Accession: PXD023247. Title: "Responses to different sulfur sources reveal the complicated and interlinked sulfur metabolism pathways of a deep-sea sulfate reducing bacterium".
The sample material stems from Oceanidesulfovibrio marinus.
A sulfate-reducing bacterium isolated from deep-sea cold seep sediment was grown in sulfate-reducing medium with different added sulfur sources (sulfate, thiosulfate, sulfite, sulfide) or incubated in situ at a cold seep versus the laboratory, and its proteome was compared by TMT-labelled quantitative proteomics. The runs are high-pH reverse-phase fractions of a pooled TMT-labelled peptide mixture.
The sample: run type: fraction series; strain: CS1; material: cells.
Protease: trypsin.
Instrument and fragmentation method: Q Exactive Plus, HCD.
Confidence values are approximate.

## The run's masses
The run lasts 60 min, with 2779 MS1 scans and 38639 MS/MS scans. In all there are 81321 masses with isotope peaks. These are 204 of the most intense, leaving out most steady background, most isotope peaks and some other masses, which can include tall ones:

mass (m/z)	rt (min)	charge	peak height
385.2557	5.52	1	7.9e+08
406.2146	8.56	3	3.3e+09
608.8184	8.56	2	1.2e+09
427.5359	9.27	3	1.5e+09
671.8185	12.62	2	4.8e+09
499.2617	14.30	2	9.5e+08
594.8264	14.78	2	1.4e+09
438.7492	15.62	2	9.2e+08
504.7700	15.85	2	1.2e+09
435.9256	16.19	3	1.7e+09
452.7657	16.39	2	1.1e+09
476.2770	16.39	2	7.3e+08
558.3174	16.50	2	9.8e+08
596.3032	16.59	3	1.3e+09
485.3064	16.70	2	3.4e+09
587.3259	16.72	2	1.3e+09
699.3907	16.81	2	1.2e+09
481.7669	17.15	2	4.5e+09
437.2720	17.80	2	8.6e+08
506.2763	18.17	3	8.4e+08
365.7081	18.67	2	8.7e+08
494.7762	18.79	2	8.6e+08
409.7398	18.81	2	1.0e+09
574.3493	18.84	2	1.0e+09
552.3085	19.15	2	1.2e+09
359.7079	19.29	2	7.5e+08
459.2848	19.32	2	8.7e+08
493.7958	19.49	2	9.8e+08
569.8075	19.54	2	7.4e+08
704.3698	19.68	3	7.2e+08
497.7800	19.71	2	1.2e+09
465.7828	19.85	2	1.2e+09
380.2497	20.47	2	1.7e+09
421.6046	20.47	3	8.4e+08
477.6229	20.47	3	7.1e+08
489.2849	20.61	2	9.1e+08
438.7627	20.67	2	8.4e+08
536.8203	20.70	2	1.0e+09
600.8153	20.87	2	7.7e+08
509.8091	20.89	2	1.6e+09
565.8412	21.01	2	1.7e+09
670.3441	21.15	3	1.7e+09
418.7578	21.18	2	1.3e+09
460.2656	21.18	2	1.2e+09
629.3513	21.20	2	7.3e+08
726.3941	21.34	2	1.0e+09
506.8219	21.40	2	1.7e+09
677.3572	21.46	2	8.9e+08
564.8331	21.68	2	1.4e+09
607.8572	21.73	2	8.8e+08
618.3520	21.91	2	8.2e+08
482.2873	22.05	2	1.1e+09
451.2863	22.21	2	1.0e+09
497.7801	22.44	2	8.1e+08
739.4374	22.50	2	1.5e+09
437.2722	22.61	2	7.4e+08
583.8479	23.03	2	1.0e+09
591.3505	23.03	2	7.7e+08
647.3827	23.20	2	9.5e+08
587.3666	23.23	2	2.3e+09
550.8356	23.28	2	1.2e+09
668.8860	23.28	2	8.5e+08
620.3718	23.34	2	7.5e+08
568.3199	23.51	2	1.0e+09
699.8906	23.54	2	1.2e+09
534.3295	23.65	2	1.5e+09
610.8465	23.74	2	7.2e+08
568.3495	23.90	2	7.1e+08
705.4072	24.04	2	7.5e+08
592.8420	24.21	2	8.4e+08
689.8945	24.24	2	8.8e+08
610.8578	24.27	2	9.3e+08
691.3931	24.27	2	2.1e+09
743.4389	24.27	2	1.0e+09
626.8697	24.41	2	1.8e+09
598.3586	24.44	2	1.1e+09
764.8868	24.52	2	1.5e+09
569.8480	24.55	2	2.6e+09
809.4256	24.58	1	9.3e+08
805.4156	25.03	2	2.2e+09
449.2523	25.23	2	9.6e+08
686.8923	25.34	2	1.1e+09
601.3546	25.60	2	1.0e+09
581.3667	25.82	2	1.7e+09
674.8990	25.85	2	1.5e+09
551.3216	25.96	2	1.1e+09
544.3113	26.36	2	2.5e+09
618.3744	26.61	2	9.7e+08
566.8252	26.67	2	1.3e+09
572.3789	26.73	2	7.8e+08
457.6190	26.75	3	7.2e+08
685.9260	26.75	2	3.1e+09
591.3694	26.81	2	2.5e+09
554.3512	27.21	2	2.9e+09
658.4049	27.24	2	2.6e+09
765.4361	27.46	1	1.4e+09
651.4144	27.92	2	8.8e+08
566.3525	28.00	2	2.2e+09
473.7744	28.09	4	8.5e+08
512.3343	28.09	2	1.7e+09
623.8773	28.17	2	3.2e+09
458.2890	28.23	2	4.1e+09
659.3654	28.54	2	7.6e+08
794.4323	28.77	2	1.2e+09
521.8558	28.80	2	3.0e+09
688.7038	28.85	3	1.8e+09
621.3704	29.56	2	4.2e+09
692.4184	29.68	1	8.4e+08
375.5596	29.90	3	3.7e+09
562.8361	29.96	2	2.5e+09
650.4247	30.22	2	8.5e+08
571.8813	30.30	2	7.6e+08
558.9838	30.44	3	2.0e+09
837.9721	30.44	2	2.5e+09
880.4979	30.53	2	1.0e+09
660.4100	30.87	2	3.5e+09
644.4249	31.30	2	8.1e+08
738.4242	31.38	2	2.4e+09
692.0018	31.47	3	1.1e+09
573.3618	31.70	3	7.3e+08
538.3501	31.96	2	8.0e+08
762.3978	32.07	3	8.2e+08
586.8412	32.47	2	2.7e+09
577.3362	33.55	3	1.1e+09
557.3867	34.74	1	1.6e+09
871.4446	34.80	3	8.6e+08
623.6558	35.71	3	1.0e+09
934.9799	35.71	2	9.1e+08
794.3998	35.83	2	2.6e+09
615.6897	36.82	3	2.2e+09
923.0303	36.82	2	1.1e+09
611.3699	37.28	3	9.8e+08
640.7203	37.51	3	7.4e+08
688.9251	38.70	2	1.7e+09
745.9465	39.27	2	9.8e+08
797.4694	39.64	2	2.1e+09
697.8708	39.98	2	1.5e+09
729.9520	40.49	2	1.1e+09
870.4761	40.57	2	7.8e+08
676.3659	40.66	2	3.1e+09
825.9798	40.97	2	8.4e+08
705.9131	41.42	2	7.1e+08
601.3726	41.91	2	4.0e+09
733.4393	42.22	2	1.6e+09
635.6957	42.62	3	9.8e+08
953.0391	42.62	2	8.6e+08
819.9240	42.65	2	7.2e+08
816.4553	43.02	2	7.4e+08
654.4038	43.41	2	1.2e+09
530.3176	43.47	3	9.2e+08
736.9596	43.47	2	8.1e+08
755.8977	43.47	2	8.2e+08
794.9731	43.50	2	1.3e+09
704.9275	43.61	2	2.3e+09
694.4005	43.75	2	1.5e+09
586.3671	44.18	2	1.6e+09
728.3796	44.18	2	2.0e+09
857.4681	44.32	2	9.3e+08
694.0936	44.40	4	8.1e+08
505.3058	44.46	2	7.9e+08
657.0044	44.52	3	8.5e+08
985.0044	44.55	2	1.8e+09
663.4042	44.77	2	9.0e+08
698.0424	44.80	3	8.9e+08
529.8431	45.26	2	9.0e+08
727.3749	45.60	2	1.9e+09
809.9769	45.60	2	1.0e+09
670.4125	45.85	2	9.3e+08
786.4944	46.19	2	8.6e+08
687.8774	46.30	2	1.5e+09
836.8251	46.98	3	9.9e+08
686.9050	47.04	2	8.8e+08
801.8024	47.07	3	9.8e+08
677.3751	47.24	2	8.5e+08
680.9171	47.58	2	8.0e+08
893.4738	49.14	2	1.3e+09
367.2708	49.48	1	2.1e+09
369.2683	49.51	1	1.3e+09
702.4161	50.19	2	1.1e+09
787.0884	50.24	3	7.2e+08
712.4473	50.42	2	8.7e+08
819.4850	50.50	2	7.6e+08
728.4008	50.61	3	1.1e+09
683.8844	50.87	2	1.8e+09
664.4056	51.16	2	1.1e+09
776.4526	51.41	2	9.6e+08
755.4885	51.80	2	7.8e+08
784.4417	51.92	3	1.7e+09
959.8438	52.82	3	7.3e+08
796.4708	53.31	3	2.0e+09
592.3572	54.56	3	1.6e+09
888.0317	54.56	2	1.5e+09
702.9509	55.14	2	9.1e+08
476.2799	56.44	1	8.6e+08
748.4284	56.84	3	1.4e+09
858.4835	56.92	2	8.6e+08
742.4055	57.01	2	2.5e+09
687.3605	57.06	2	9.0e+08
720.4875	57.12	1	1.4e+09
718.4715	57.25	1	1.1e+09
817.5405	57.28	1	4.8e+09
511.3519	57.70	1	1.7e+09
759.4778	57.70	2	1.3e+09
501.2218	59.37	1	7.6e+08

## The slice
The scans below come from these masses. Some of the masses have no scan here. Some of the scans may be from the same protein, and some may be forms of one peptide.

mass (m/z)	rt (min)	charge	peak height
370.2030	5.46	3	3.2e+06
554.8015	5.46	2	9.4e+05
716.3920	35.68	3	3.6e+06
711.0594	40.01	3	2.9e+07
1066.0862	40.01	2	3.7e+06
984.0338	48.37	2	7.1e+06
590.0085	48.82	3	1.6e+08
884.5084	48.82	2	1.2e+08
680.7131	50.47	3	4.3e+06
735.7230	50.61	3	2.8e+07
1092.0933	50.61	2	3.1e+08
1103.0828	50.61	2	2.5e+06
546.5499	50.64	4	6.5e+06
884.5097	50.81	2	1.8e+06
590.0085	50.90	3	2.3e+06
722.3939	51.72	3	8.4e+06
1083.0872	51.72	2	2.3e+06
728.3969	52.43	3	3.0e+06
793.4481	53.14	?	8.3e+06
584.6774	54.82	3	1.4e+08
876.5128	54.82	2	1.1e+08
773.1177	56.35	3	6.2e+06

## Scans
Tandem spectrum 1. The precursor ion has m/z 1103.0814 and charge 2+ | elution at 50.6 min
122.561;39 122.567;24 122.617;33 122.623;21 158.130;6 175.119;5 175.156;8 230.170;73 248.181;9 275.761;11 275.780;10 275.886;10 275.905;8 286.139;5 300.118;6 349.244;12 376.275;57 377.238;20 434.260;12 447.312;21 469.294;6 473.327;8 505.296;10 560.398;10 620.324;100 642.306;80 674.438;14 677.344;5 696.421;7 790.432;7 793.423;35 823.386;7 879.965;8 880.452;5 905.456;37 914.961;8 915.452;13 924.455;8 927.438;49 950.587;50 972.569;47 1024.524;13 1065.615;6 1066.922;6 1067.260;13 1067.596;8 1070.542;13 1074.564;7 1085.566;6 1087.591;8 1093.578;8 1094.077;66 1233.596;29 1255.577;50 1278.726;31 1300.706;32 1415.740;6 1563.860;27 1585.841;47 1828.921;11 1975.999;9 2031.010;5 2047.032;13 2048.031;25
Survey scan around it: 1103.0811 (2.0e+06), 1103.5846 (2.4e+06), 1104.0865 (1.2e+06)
Identified fragments: intact tag at 230.170, int. DGL at 286.139, a1 at 349.244, y1 at 376.275, b1 at 377.238, b2 at 434.260, y2 at 447.312, b3 at 505.296, y3 at 560.398, b4 at 620.324, y4 at 674.438, b5 at 677.344, b6 at 790.432, y12(2+) at 793.423, b7 at 905.456, y15(2+) at 914.961, y6 at 950.587, y7 at 1087.591, precursor-18(2+) at 1094.077, b10 at 1255.577, y9 at 1300.706, y10 at 1415.740, y12 at 1585.841, y15 at 1828.921
Sequence: (+229.16)-FGADGLDNVDYINLAK(+229.16) plus a sodium ion in place of a proton (+21.982 Da), site not determined
Match probability: 90%

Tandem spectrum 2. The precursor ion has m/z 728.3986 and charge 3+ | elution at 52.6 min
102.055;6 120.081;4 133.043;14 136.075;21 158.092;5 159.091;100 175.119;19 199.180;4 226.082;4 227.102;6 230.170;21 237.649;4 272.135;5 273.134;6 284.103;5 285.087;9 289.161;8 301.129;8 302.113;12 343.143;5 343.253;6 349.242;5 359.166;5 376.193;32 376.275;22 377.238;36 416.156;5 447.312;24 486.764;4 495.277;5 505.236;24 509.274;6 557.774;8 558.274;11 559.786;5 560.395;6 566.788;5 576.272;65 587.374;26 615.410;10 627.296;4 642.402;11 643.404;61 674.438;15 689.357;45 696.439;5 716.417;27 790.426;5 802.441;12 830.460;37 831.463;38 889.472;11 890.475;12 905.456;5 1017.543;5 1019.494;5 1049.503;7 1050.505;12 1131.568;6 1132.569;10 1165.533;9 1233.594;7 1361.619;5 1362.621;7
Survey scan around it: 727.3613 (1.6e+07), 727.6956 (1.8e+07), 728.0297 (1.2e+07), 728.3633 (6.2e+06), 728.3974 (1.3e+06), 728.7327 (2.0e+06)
Against scan 1, the neutral mass is about 21.97 Da lighter. Recurring here: scan 1's b1, b6, b7, y1, y2, y3 and y4. Shifted by that mass: that scan's b10 to 1233.594.
Identified fragments: immonium F at 120.081, immonium Y at 136.075, intact tag at 230.170, a1 at 349.242, y1 at 376.275, b1 at 377.238, y2 at 447.312, y3 at 560.395, y4 at 674.438, b6 at 790.426, b7 at 905.456, b8 at 1019.494, b10 at 1233.594
Sequence: (+229.16)-FGADGLDNVDYINLAK(+229.16)
Match probability: 99%
Likely co-fragmented peptide: (+229.16)-FPLENWDC(+57.02)SLIAESNR (3+), giving y1 at 175.119, y2 at 289.161, y3 at 376.193, y4 at 505.236, y5 at 576.272, b3 at 587.374, y6 at 689.357, b4 at 716.417, y7 at 802.441, b5 at 830.460, y8 at 889.472, y9 at 1049.503, b7 at 1131.568

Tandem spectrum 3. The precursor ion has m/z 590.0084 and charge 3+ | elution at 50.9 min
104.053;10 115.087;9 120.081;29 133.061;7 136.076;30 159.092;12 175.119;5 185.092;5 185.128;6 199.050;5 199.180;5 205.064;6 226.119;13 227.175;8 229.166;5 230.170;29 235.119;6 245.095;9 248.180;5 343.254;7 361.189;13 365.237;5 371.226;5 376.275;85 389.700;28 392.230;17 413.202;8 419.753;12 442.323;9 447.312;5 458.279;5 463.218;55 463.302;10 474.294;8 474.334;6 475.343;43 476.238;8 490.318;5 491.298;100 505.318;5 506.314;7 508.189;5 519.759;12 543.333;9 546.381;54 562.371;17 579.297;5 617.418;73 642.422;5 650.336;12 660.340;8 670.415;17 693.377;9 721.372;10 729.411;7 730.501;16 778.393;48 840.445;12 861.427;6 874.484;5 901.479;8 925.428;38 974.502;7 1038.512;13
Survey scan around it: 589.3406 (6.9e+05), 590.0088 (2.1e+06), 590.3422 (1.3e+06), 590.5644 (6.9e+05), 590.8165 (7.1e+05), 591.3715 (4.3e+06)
Identified fragments: immonium M at 104.053, immonium Y at 136.076, int. LA at 185.128, int. LL-28 at 199.180, int. GM(+15.99) at 205.064, int. LL at 227.175, intact tag at 230.170, y1 at 376.275, y2 at 475.343, y3 at 546.381, b3 at 579.297, y4 at 617.418, b4 at 650.336, a5 at 693.377, b5 at 721.372, y5 at 730.501, b6 at 778.393, b7-64 at 861.427, b7 at 925.428, b8 at 1038.512
Sequence: (+229.16)-AYDAAGM(+15.99)LLAAVK(+229.16)
Match probability: 99%

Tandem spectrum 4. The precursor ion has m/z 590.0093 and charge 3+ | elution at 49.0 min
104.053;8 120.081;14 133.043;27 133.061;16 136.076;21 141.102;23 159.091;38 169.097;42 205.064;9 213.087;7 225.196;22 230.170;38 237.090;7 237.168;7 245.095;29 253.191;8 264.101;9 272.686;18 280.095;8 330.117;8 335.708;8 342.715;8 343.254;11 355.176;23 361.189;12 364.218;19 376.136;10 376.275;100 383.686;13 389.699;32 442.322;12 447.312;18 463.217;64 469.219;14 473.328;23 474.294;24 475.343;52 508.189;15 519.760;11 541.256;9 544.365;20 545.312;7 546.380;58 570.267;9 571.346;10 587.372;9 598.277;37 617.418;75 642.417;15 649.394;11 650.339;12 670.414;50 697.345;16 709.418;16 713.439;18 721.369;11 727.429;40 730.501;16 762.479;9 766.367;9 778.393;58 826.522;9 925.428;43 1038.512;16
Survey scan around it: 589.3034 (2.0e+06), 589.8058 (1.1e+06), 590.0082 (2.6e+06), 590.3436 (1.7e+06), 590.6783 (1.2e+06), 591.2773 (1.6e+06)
The same precursor as scan 3, but 2 min earlier. Shared peaks include that scan's b6, b7, b8, y1, y2, y3, y4 and y5.
Identified fragments: immonium M at 104.053, immonium Y at 136.076, intact tag at 230.170, y1 at 376.275, y2 at 475.343, y3 at 546.380, y4 at 617.418, b4 at 650.339, b5 at 721.369, y5 at 730.501, b6 at 778.393, b7 at 925.428, b8 at 1038.512
Sequence: (+229.16)-AYDAAGM(+15.99)LLAAVK(+229.16)
Match probability: 99%

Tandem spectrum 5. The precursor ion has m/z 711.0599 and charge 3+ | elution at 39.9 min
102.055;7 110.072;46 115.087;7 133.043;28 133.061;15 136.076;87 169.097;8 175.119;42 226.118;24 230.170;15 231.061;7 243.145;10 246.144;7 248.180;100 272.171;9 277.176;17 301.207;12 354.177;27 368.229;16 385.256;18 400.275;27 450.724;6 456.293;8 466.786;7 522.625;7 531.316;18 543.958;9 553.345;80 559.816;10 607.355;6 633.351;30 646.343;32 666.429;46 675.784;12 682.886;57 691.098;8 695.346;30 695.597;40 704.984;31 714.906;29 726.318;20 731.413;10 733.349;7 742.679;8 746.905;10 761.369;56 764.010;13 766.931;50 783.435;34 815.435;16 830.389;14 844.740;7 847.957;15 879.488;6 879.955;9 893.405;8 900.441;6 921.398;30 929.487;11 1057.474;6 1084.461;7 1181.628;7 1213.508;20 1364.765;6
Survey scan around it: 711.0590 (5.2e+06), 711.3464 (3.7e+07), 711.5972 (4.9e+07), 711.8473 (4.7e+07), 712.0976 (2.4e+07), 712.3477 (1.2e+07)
Identified fragments: immonium E at 102.055, y1 at 133.061, intact tag at 230.170, y2 at 246.144, b4(2+) at 466.786, b6(2+) at 559.816, b7(2+) at 633.351, b8(2+) at 682.886, b9(2+) at 731.413, b10(2+) at 766.931, b12(2+) at 879.488, b8 at 1364.765
Sequence: (+229.16)-MVK(+229.16)DGEFVPAPQQLN
Match probability: 90%

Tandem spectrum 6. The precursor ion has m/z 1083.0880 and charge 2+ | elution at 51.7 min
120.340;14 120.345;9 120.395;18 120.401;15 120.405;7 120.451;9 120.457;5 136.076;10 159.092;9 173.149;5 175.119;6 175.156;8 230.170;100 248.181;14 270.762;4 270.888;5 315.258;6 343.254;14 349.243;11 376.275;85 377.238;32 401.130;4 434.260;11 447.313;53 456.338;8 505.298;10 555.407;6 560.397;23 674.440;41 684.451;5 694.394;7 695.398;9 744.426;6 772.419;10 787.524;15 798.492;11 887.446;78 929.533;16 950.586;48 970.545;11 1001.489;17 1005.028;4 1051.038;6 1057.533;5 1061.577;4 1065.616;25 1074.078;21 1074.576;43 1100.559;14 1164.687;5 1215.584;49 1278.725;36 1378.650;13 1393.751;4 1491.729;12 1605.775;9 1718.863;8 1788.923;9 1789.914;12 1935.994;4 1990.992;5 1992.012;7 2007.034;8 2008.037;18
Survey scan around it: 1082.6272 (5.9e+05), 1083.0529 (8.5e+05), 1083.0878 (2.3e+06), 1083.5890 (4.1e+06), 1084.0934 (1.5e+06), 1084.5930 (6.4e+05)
Relative to scan 2, the neutral mass is about 18.01 Da lighter. Shared peaks include scan 2's b1, y1, y2, y3 and y4. Shifted by that mass: that scan's b6 to 772.419, b7 to 887.446, b8 to 1001.489, b10 to 1215.584.
Identified fragments: immonium Y at 136.076, intact tag at 230.170, a1 at 349.243, y1 at 376.275, b1 at 377.238, b2 at 434.260, y2 at 447.313, b3 at 505.298, y3 at 560.397, y4 at 674.440, a6 at 744.426, b6 at 772.419, y5 at 787.524, b7 at 887.446, y6 at 950.586, b8 at 1001.489, y7 at 1065.616, precursor-18(2+) at 1074.078, precursor-17(2+) at 1074.576, b9 at 1100.559, y8 at 1164.687, b10 at 1215.584, y9 at 1278.725, b11 at 1378.650, y10 at 1393.751, b12 at 1491.729, b13 at 1605.775, b14 at 1718.863, y15 at 1788.923, y15 iso1 at 1789.914
Sequence: (+229.16)-FGAD(-18.01)GLDNVDYINLAK(+229.16)
Match probability: 85%
Next best: other [15%]

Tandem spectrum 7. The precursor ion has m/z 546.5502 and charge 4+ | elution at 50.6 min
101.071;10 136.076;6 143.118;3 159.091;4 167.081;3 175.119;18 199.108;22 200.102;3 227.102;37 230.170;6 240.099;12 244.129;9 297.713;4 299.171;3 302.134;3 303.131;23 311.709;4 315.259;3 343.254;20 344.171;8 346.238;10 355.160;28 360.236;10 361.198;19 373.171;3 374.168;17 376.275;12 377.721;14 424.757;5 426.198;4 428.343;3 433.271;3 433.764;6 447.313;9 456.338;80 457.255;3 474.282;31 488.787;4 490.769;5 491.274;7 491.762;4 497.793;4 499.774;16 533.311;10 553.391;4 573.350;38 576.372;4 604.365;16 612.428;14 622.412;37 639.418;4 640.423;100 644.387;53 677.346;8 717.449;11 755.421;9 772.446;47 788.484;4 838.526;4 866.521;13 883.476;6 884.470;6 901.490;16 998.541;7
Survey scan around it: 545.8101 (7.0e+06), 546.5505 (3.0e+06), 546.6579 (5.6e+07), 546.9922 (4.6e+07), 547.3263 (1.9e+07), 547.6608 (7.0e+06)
Against scan 1, this peptide measures about 21.98 Da lighter. Shared peaks include scan 1's b5, y1 and y2.
Identified fragments: immonium Y at 136.076, intact tag at 230.170, y1 at 376.275, y2 at 447.313, y7(2+) at 533.311, b5 at 677.346
Sequence: (+229.16)-FGADGLDNVDYINLAK(+229.16)
Match probability: 90%

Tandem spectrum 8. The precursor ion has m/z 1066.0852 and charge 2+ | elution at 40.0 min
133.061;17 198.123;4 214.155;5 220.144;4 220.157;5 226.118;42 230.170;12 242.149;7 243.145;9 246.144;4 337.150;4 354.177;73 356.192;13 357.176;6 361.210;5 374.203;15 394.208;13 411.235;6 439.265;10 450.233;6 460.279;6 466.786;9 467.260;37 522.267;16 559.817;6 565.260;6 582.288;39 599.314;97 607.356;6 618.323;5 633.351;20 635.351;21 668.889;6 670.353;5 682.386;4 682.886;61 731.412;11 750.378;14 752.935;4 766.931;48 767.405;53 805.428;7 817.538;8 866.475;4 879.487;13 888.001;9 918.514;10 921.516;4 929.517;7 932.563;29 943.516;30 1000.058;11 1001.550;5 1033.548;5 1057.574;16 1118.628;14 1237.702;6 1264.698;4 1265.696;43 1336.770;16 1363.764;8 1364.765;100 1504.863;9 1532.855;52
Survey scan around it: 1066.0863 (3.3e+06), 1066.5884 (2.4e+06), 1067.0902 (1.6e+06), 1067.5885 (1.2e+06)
The same neutral mass as scan 5, at another charge and at about the same time. The peaks in common include that scan's b7(2+), b8, b8(2+), b9(2+), b10(2+), b12(2+), y1 and y2.
Identified fragments: y1 at 133.061, int. PQ-28 at 198.123, int. QL-28 at 214.155, int. PQ at 226.118, intact tag at 230.170, int. QL at 242.149, y2 at 246.144, int. PQQ at 354.177, y3-18 at 356.192, y3-17 at 357.176, b1 at 361.210, y3 at 374.203, int. PAPQ at 394.208, b2 at 460.279, int. PQQL at 467.260, int. PAPQQ at 522.267, y5-17 at 582.288, y5 at 599.314, b7(2+) at 633.351, int. PAPQQL at 635.351, y6 at 670.353, b8(2+) at 682.886, b9(2+) at 731.412, y7-17 at 750.378, b10(2+) at 766.931, y7 at 767.405, b3 at 817.538, y8 at 866.475, b12(2+) at 879.487, b4 at 932.563, b13(2+) at 943.516, b14(2+) at 1000.058, precursor-17(2+) at 1057.574, b6 at 1118.628, a7 at 1237.702, b7 at 1265.696, a8 at 1336.770, b8 at 1364.765, a10 at 1504.863, b10 at 1532.855
Sequence: (+229.16)-MVK(+229.16)DGEFVPAPQQLN
Match probability: 99%

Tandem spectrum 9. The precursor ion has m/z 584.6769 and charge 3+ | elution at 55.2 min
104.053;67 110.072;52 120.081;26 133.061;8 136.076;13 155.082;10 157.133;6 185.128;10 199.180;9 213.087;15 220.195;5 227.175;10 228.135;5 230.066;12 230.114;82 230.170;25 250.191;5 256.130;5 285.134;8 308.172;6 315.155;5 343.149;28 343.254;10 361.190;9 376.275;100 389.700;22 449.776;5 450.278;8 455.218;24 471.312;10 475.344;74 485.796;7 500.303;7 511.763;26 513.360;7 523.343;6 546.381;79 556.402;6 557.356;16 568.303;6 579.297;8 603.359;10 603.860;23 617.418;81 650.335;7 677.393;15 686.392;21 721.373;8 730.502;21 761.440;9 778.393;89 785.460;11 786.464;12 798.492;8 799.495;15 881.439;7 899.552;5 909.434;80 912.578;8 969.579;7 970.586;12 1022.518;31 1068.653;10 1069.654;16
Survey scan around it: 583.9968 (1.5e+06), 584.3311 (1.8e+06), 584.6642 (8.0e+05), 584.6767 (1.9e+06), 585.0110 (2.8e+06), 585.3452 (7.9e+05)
Relative to scan 3, the neutral mass is about 15.99 Da lighter. The peaks in common include that scan's b4, b5, b6, y1, y2, y3, y4 and y5. Moved by the same mass: that scan's b7 to 909.434, b8 to 1022.518.
Identified fragments: immonium M at 104.053, immonium Y at 136.076, int. LA-28 at 157.133, int. LA at 185.128, int. LL-28 at 199.180, int. LL at 227.175, intact tag at 230.170, y1 at 376.275, y2 at 475.344, y3 at 546.381, b3 at 579.297, y4 at 617.418, b4 at 650.335, b5 at 721.373, y5 at 730.502, b6 at 778.393, a7 at 881.439, b7 at 909.434, b8 at 1022.518
Sequence: (+229.16)-AYDAAGMLLAAVK(+229.16)
Match probability: 99%

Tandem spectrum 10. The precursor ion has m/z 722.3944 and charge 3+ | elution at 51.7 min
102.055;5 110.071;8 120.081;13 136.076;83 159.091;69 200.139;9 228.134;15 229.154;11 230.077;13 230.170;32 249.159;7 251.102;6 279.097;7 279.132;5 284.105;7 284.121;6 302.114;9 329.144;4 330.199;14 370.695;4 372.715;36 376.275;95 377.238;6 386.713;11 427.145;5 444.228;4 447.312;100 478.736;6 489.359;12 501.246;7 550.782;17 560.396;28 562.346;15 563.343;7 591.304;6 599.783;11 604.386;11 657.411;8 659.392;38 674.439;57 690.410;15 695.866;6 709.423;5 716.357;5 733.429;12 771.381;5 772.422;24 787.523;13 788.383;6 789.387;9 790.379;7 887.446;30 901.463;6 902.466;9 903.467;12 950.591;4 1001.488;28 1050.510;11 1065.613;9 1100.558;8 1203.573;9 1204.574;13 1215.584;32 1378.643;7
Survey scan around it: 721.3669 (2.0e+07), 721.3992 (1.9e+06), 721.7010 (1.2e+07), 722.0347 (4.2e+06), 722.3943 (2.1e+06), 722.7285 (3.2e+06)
Same neutral mass as scan 6, in a different charge state and at about the same time. Recurring here: scan 6's b11, y1, y2, y3, y4, y5, y6 and y7.
Identified fragments: immonium F at 120.081, immonium Y at 136.076, int. IN-28 at 200.139, int. IN at 228.134, int. DN at 230.077, intact tag at 230.170, int. DY-28 at 251.102, int. DY at 279.097, int. DNV at 329.144, y1 at 376.275, b1 at 377.238, y2 at 447.312, y3 at 560.396, y4-17 at 657.411, y4 at 674.439, b6 at 772.422, y5 at 787.523, b7 at 887.446, y6 at 950.591, b8 at 1001.488, y7 at 1065.613, b9 at 1100.558, b10 at 1215.584, b11 at 1378.643
Sequence: (+229.16)-FGAD(-18.01)GLDNVDYINLAK(+229.16)
Match probability: 80%
Next best: other [20%]

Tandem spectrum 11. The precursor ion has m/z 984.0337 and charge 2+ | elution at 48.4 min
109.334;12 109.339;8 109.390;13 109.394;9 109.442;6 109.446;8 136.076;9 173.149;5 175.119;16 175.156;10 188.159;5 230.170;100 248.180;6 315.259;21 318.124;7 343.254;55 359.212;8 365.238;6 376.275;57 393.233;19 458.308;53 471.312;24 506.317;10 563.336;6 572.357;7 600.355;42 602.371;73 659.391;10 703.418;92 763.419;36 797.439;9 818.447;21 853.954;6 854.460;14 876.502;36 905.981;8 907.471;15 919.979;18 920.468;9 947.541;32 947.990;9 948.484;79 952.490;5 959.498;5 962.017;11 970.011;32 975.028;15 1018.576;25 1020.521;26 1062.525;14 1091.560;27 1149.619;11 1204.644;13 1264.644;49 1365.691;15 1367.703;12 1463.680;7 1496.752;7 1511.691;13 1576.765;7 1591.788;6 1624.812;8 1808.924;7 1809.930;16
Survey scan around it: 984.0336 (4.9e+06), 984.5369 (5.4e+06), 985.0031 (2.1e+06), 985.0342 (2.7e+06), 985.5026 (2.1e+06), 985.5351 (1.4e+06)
Identified fragments: immonium Y at 136.076, intact tag at 230.170, a1 at 315.259, b1 at 343.254, y1 at 376.275, b2 at 471.312, a3 at 572.357, b3 at 600.355, y3 at 602.371, y4 at 703.418, b4 at 763.419, y5 at 818.447, b5 at 876.502, b6 at 947.541, precursor-18(2+) at 975.028, b7 at 1018.576, y7 at 1020.521, y8 at 1091.560, b8 at 1149.619, y9 at 1204.644, b9 at 1264.644, b10 at 1365.691, y10 at 1367.703, y11 at 1496.752, b12 at 1591.788, y12 at 1624.812
Sequence: (+229.16)-IQEYLAAMDTPEK(+229.16)
Match probability: 99%

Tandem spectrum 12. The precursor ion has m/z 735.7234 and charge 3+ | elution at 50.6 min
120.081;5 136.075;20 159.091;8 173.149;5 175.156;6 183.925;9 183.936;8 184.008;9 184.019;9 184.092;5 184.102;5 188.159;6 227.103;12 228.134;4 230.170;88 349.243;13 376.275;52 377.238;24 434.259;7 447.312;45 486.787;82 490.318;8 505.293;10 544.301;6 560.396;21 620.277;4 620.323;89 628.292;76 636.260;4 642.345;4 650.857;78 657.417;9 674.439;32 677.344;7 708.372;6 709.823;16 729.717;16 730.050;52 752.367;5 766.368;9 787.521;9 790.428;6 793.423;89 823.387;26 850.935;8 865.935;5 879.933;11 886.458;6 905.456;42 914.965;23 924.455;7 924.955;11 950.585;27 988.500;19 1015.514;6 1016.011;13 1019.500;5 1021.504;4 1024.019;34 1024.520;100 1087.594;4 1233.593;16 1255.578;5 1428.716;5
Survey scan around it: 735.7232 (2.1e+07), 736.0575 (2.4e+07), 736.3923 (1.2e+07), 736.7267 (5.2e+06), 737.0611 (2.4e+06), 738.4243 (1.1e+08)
Same neutral mass as scan 1, at another charge and at about the same time. Recurring here: scan 1's y1, y2, y3, y4, y6, y7, y12(2+) and y15(2+).
Identified fragments: immonium F at 120.081, immonium Y at 136.075, int. IN at 228.134, intact tag at 230.170, a1 at 349.243, y1 at 376.275, b1 at 377.238, b2 at 434.259, y2 at 447.312, b3 at 505.293, y7(2+) at 544.301, y3 at 560.396, b4 at 620.323, y9-17(2+) at 642.345, y9(2+) at 650.857, y4-17 at 657.417, y4 at 674.439, b5 at 677.344, y10(2+) at 708.372, precursor-18(3+) at 729.717, precursor-17(3+) at 730.050, y5 at 787.521, b6 at 790.428, y12(2+) at 793.423, y13(2+) at 850.935, y14(2+) at 886.458, b7 at 905.456, y15(2+) at 914.965, y6 at 950.585, b8 at 1019.500, y7 at 1087.594, b10 at 1255.578
Sequence: (+229.16)-FGADGLDNVDYINLAK(+229.16), carrying a sodium ion in place of a proton (+21.982 Da) at an undetermined site
Match probability: 90%

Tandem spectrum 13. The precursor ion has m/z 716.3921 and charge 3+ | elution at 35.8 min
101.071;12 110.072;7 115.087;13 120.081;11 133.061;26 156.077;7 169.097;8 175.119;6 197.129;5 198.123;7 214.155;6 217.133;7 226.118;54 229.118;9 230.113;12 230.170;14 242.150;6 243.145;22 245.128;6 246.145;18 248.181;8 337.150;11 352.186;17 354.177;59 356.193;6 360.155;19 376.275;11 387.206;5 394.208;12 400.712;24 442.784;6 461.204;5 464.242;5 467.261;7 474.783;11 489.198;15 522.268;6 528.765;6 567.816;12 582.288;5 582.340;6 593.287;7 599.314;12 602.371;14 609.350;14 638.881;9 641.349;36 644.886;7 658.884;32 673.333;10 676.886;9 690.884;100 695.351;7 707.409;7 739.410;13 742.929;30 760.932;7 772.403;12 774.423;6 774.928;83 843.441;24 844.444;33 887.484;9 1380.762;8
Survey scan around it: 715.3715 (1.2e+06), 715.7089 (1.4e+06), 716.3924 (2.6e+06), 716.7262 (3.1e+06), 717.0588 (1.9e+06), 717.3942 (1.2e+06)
Against scan 5, this peptide measures about 16.00 Da heavier. Recurring here: scan 5's y1 and y2. Shifted by that mass, divided by the ion's charge: that scan's b4(2+) to 474.783, b6(2+) to 567.816, b7(2+) to 641.349, b8 to 1380.762, b8(2+) to 690.884.
Identified fragments: immonium Q at 101.071, immonium F at 120.081, y1 at 133.061, y2-17 at 229.118, intact tag at 230.170, y2 at 246.145, int. PQQ at 354.177, y3-18 at 356.193, int. PAPQ at 394.208, int. PQQL at 467.261, b4(2+) at 474.783, int. PAPQQ at 522.268, b6(2+) at 567.816, y5-17 at 582.288, y5 at 599.314, b7(2+) at 641.349, b8(2+) at 690.884, b9(2+) at 739.410, b10(2+) at 774.928, b12(2+) at 887.484, b8 at 1380.762
Sequence: (+229.16)-M(+15.99)VK(+229.16)DGEFVPAPQQLN
Match probability: 99%

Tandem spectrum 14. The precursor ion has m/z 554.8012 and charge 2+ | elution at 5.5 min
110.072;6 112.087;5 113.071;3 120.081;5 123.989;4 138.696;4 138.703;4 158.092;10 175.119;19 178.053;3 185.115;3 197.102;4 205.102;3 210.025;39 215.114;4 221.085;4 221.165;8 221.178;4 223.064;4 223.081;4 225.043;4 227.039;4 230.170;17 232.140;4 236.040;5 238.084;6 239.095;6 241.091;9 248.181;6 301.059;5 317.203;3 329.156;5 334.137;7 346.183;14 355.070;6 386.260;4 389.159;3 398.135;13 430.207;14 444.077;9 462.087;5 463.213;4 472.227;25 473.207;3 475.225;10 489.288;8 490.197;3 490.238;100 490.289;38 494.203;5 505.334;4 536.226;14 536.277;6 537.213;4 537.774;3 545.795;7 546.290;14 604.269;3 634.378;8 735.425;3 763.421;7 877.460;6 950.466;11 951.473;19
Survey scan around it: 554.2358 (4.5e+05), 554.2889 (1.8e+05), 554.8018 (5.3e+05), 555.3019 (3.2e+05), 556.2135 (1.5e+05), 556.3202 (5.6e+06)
Identified fragments: immonium R-17 at 112.087, immonium F at 120.081, y1-17 at 158.092, y1 at 175.119, y2-17 at 215.114, intact tag at 230.170, y2 at 232.140, y3-17 at 329.156, y3 at 346.183, y4 at 475.225, b2 at 505.334, precursor-18(2+) at 545.795, precursor-17(2+) at 546.290, y5 at 604.269, b3 at 634.378, a4 at 735.425, b4 at 763.421, b5 at 877.460
Sequence: FK(+229.16)EENGR
Match probability: 98%

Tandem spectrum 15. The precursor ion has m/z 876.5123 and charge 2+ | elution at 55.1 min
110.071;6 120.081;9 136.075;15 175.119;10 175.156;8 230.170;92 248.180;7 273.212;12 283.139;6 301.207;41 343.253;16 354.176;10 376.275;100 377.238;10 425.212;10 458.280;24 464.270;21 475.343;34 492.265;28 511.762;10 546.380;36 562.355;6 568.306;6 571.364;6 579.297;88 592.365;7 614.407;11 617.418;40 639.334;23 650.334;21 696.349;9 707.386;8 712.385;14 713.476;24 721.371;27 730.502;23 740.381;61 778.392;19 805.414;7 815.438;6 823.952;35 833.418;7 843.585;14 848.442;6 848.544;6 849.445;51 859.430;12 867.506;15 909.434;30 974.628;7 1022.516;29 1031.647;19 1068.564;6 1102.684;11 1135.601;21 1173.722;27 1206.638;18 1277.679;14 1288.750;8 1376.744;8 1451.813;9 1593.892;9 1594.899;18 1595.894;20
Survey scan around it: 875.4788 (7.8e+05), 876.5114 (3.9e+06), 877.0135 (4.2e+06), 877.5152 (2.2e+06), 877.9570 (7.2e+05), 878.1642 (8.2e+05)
Same neutral mass as scan 9, in a different charge state and at about the same time. Shared peaks include that scan's b6, b7, b8, y1, y2, y3, y4 and y5.
Identified fragments: immonium Y at 136.075, intact tag at 230.170, a1 at 273.212, b1 at 301.207, y1 at 376.275, b2 at 464.270, y2 at 475.343, y3 at 546.380, b3 at 579.297, y4 at 617.418, b4 at 650.334, y5-17 at 713.476, b5 at 721.371, y5 at 730.502, b6 at 778.392, y6 at 843.585, precursor-18(2+) at 867.506, b7 at 909.434, y7 at 974.628, b8 at 1022.516, y8 at 1031.647, y9 at 1102.684, b9 at 1135.601, y10 at 1173.722, b10 at 1206.638, b11 at 1277.679, y11 at 1288.750, b12 at 1376.744, y12 at 1451.813
Sequence: (+229.16)-AYDAAGMLLAAVK(+229.16)
Match probability: 99%

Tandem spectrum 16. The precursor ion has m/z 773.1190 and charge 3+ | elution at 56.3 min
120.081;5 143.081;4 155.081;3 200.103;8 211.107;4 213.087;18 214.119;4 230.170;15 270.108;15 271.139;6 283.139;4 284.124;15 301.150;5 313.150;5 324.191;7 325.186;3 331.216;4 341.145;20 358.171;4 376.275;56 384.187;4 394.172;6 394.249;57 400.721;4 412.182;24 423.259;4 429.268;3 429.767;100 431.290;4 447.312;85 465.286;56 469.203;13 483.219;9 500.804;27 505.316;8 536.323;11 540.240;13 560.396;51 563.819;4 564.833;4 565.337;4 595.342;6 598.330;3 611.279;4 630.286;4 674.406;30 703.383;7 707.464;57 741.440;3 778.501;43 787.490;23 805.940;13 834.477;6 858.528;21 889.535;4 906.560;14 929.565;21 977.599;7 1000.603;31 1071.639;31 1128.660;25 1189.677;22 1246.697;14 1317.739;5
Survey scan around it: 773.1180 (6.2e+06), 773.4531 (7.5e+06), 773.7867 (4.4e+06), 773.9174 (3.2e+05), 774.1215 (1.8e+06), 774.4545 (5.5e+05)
Identified fragments: immonium F at 120.081, int. AA at 143.081, int. GP at 155.081, int. AQ at 200.103, int. PD at 213.087, int. AAA at 214.119, intact tag at 230.170, int. GPD at 270.108, int. AQA at 271.139, int. PDA at 284.124, b1 at 331.216, int. AGPD at 341.145, y1 at 376.275, int. PDAQ at 412.182, y2 at 447.312, int. PDAQA at 483.219, y3 at 560.396, y9(2+) at 595.342, int. PDAQAF at 630.286, b4 at 674.406, y4 at 707.464, y5 at 778.501, b5 at 787.490, b6 at 858.528, y6-17 at 889.535, y6 at 906.560, b7 at 929.565, y7 at 977.599, b8 at 1000.603, b9 at 1071.639, b10 at 1128.660, y9 at 1189.677, y10 at 1246.697, y11 at 1317.739
Sequence: (+229.16)-TVPFLAAAAGPDAQAFIAK(+229.16)
Match probability: 99%

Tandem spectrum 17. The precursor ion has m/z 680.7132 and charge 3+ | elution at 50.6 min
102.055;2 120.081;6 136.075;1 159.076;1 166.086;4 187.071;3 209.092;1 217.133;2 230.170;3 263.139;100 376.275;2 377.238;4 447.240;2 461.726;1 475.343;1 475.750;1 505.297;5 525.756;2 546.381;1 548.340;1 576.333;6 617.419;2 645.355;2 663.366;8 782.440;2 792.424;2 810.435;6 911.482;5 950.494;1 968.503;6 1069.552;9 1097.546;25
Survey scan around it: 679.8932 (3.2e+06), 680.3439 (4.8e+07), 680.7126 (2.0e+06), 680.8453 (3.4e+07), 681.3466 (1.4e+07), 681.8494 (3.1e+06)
Against scan 4, the neutral mass is about 272.11 Da heavier. Recurring here: scan 4's y1, y2, y3 and y4.
Identified fragments: immonium Y at 136.075, intact tag at 230.170, y1 at 376.275, y2 at 475.343, y3 at 546.381, y4 at 617.419
Sequence: (+229.16)-SANAYDAAGM(+15.99)LLAAVK(+229.16)
Match probability: 85%
Next best: other [15%]

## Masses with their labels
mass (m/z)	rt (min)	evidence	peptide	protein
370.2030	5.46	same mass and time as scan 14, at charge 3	FK(+229.16)EENGR	Branched-chain amino acid ABC transporter substrate-binding protein (A0ABX6NFS6)
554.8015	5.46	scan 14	FK(+229.16)EENGR	Branched-chain amino acid ABC transporter substrate-binding protein (A0ABX6NFS6)
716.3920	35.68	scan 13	(+229.16)-M(+15.99)VK(+229.16)DGEFVPAPQQLN	Branched-chain amino acid ABC transporter substrate-binding protein (A0ABX6NFS6)
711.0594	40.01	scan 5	(+229.16)-MVK(+229.16)DGEFVPAPQQLN	Branched-chain amino acid ABC transporter substrate-binding protein (A0ABX6NFS6)
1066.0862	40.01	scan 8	(+229.16)-MVK(+229.16)DGEFVPAPQQLN	Branched-chain amino acid ABC transporter substrate-binding protein (A0ABX6NFS6)
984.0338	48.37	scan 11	(+229.16)-IQEYLAAMDTPEK(+229.16)	Branched-chain amino acid ABC transporter substrate-binding protein (A0ABX6NFS6)
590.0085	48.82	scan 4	(+229.16)-AYDAAGM(+15.99)LLAAVK(+229.16)	Branched-chain amino acid ABC transporter substrate-binding protein (A0ABX6NFS6)
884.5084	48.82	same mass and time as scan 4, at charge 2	(+229.16)-AYDAAGM(+15.99)LLAAVK(+229.16)	Branched-chain amino acid ABC transporter substrate-binding protein (A0ABX6NFS6)
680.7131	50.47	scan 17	(+229.16)-SANAYDAAGM(+15.99)LLAAVK(+229.16)	Branched-chain amino acid ABC transporter substrate-binding protein (A0ABX6NFS6)
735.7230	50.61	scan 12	(+229.16)-FGADGLDNVDYINLAK(+229.16) with a sodium ion in place of a proton (+21.982 Da); the site is not settled	Branched-chain amino acid ABC transporter substrate-binding protein (A0ABX6NFS6)
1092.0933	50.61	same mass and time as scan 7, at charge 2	(+229.16)-FGADGLDNVDYINLAK(+229.16)	Branched-chain amino acid ABC transporter substrate-binding protein (A0ABX6NFS6)
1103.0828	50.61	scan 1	(+229.16)-FGADGLDNVDYINLAK(+229.16) and a sodium ion in place of a proton (+21.982 Da), position not fixed by the fragments	Branched-chain amino acid ABC transporter substrate-binding protein (A0ABX6NFS6)
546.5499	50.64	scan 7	(+229.16)-FGADGLDNVDYINLAK(+229.16)	Branched-chain amino acid ABC transporter substrate-binding protein (A0ABX6NFS6)
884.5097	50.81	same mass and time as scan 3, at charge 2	(+229.16)-AYDAAGM(+15.99)LLAAVK(+229.16)	Branched-chain amino acid ABC transporter substrate-binding protein (A0ABX6NFS6)
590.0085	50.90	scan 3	(+229.16)-AYDAAGM(+15.99)LLAAVK(+229.16)	Branched-chain amino acid ABC transporter substrate-binding protein (A0ABX6NFS6)
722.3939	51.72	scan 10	(+229.16)-FGAD(-18.01)GLDNVDYINLAK(+229.16) (uncertain)	Branched-chain amino acid ABC transporter substrate-binding protein (A0ABX6NFS6), if the peptide is right
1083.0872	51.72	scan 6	(+229.16)-FGAD(-18.01)GLDNVDYINLAK(+229.16)	Branched-chain amino acid ABC transporter substrate-binding protein (A0ABX6NFS6)
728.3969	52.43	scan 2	(+229.16)-FGADGLDNVDYINLAK(+229.16)	Branched-chain amino acid ABC transporter substrate-binding protein (A0ABX6NFS6)
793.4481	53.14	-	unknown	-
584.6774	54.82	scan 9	(+229.16)-AYDAAGMLLAAVK(+229.16)	Branched-chain amino acid ABC transporter substrate-binding protein (A0ABX6NFS6)
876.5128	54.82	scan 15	(+229.16)-AYDAAGMLLAAVK(+229.16)	Branched-chain amino acid ABC transporter substrate-binding protein (A0ABX6NFS6)
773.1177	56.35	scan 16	(+229.16)-TVPFLAAAAGPDAQAFIAK(+229.16)	Branched-chain amino acid ABC transporter substrate-binding protein (A0ABX6NFS6)

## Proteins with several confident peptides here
- Scans 1, 2, 3, 4, 5, 6, 7, 8, 9, 11, 12, 13, 14, 15, 16 and 17: 7 peptides of Branched-chain amino acid ABC transporter substrate-binding protein (E8L03_05720, A0ABX6NFS6). These scans cover residues 253-268, 277-302, 308-323, 332-344 and 369-383 of its 383 residues. Scan 10 may belong here too.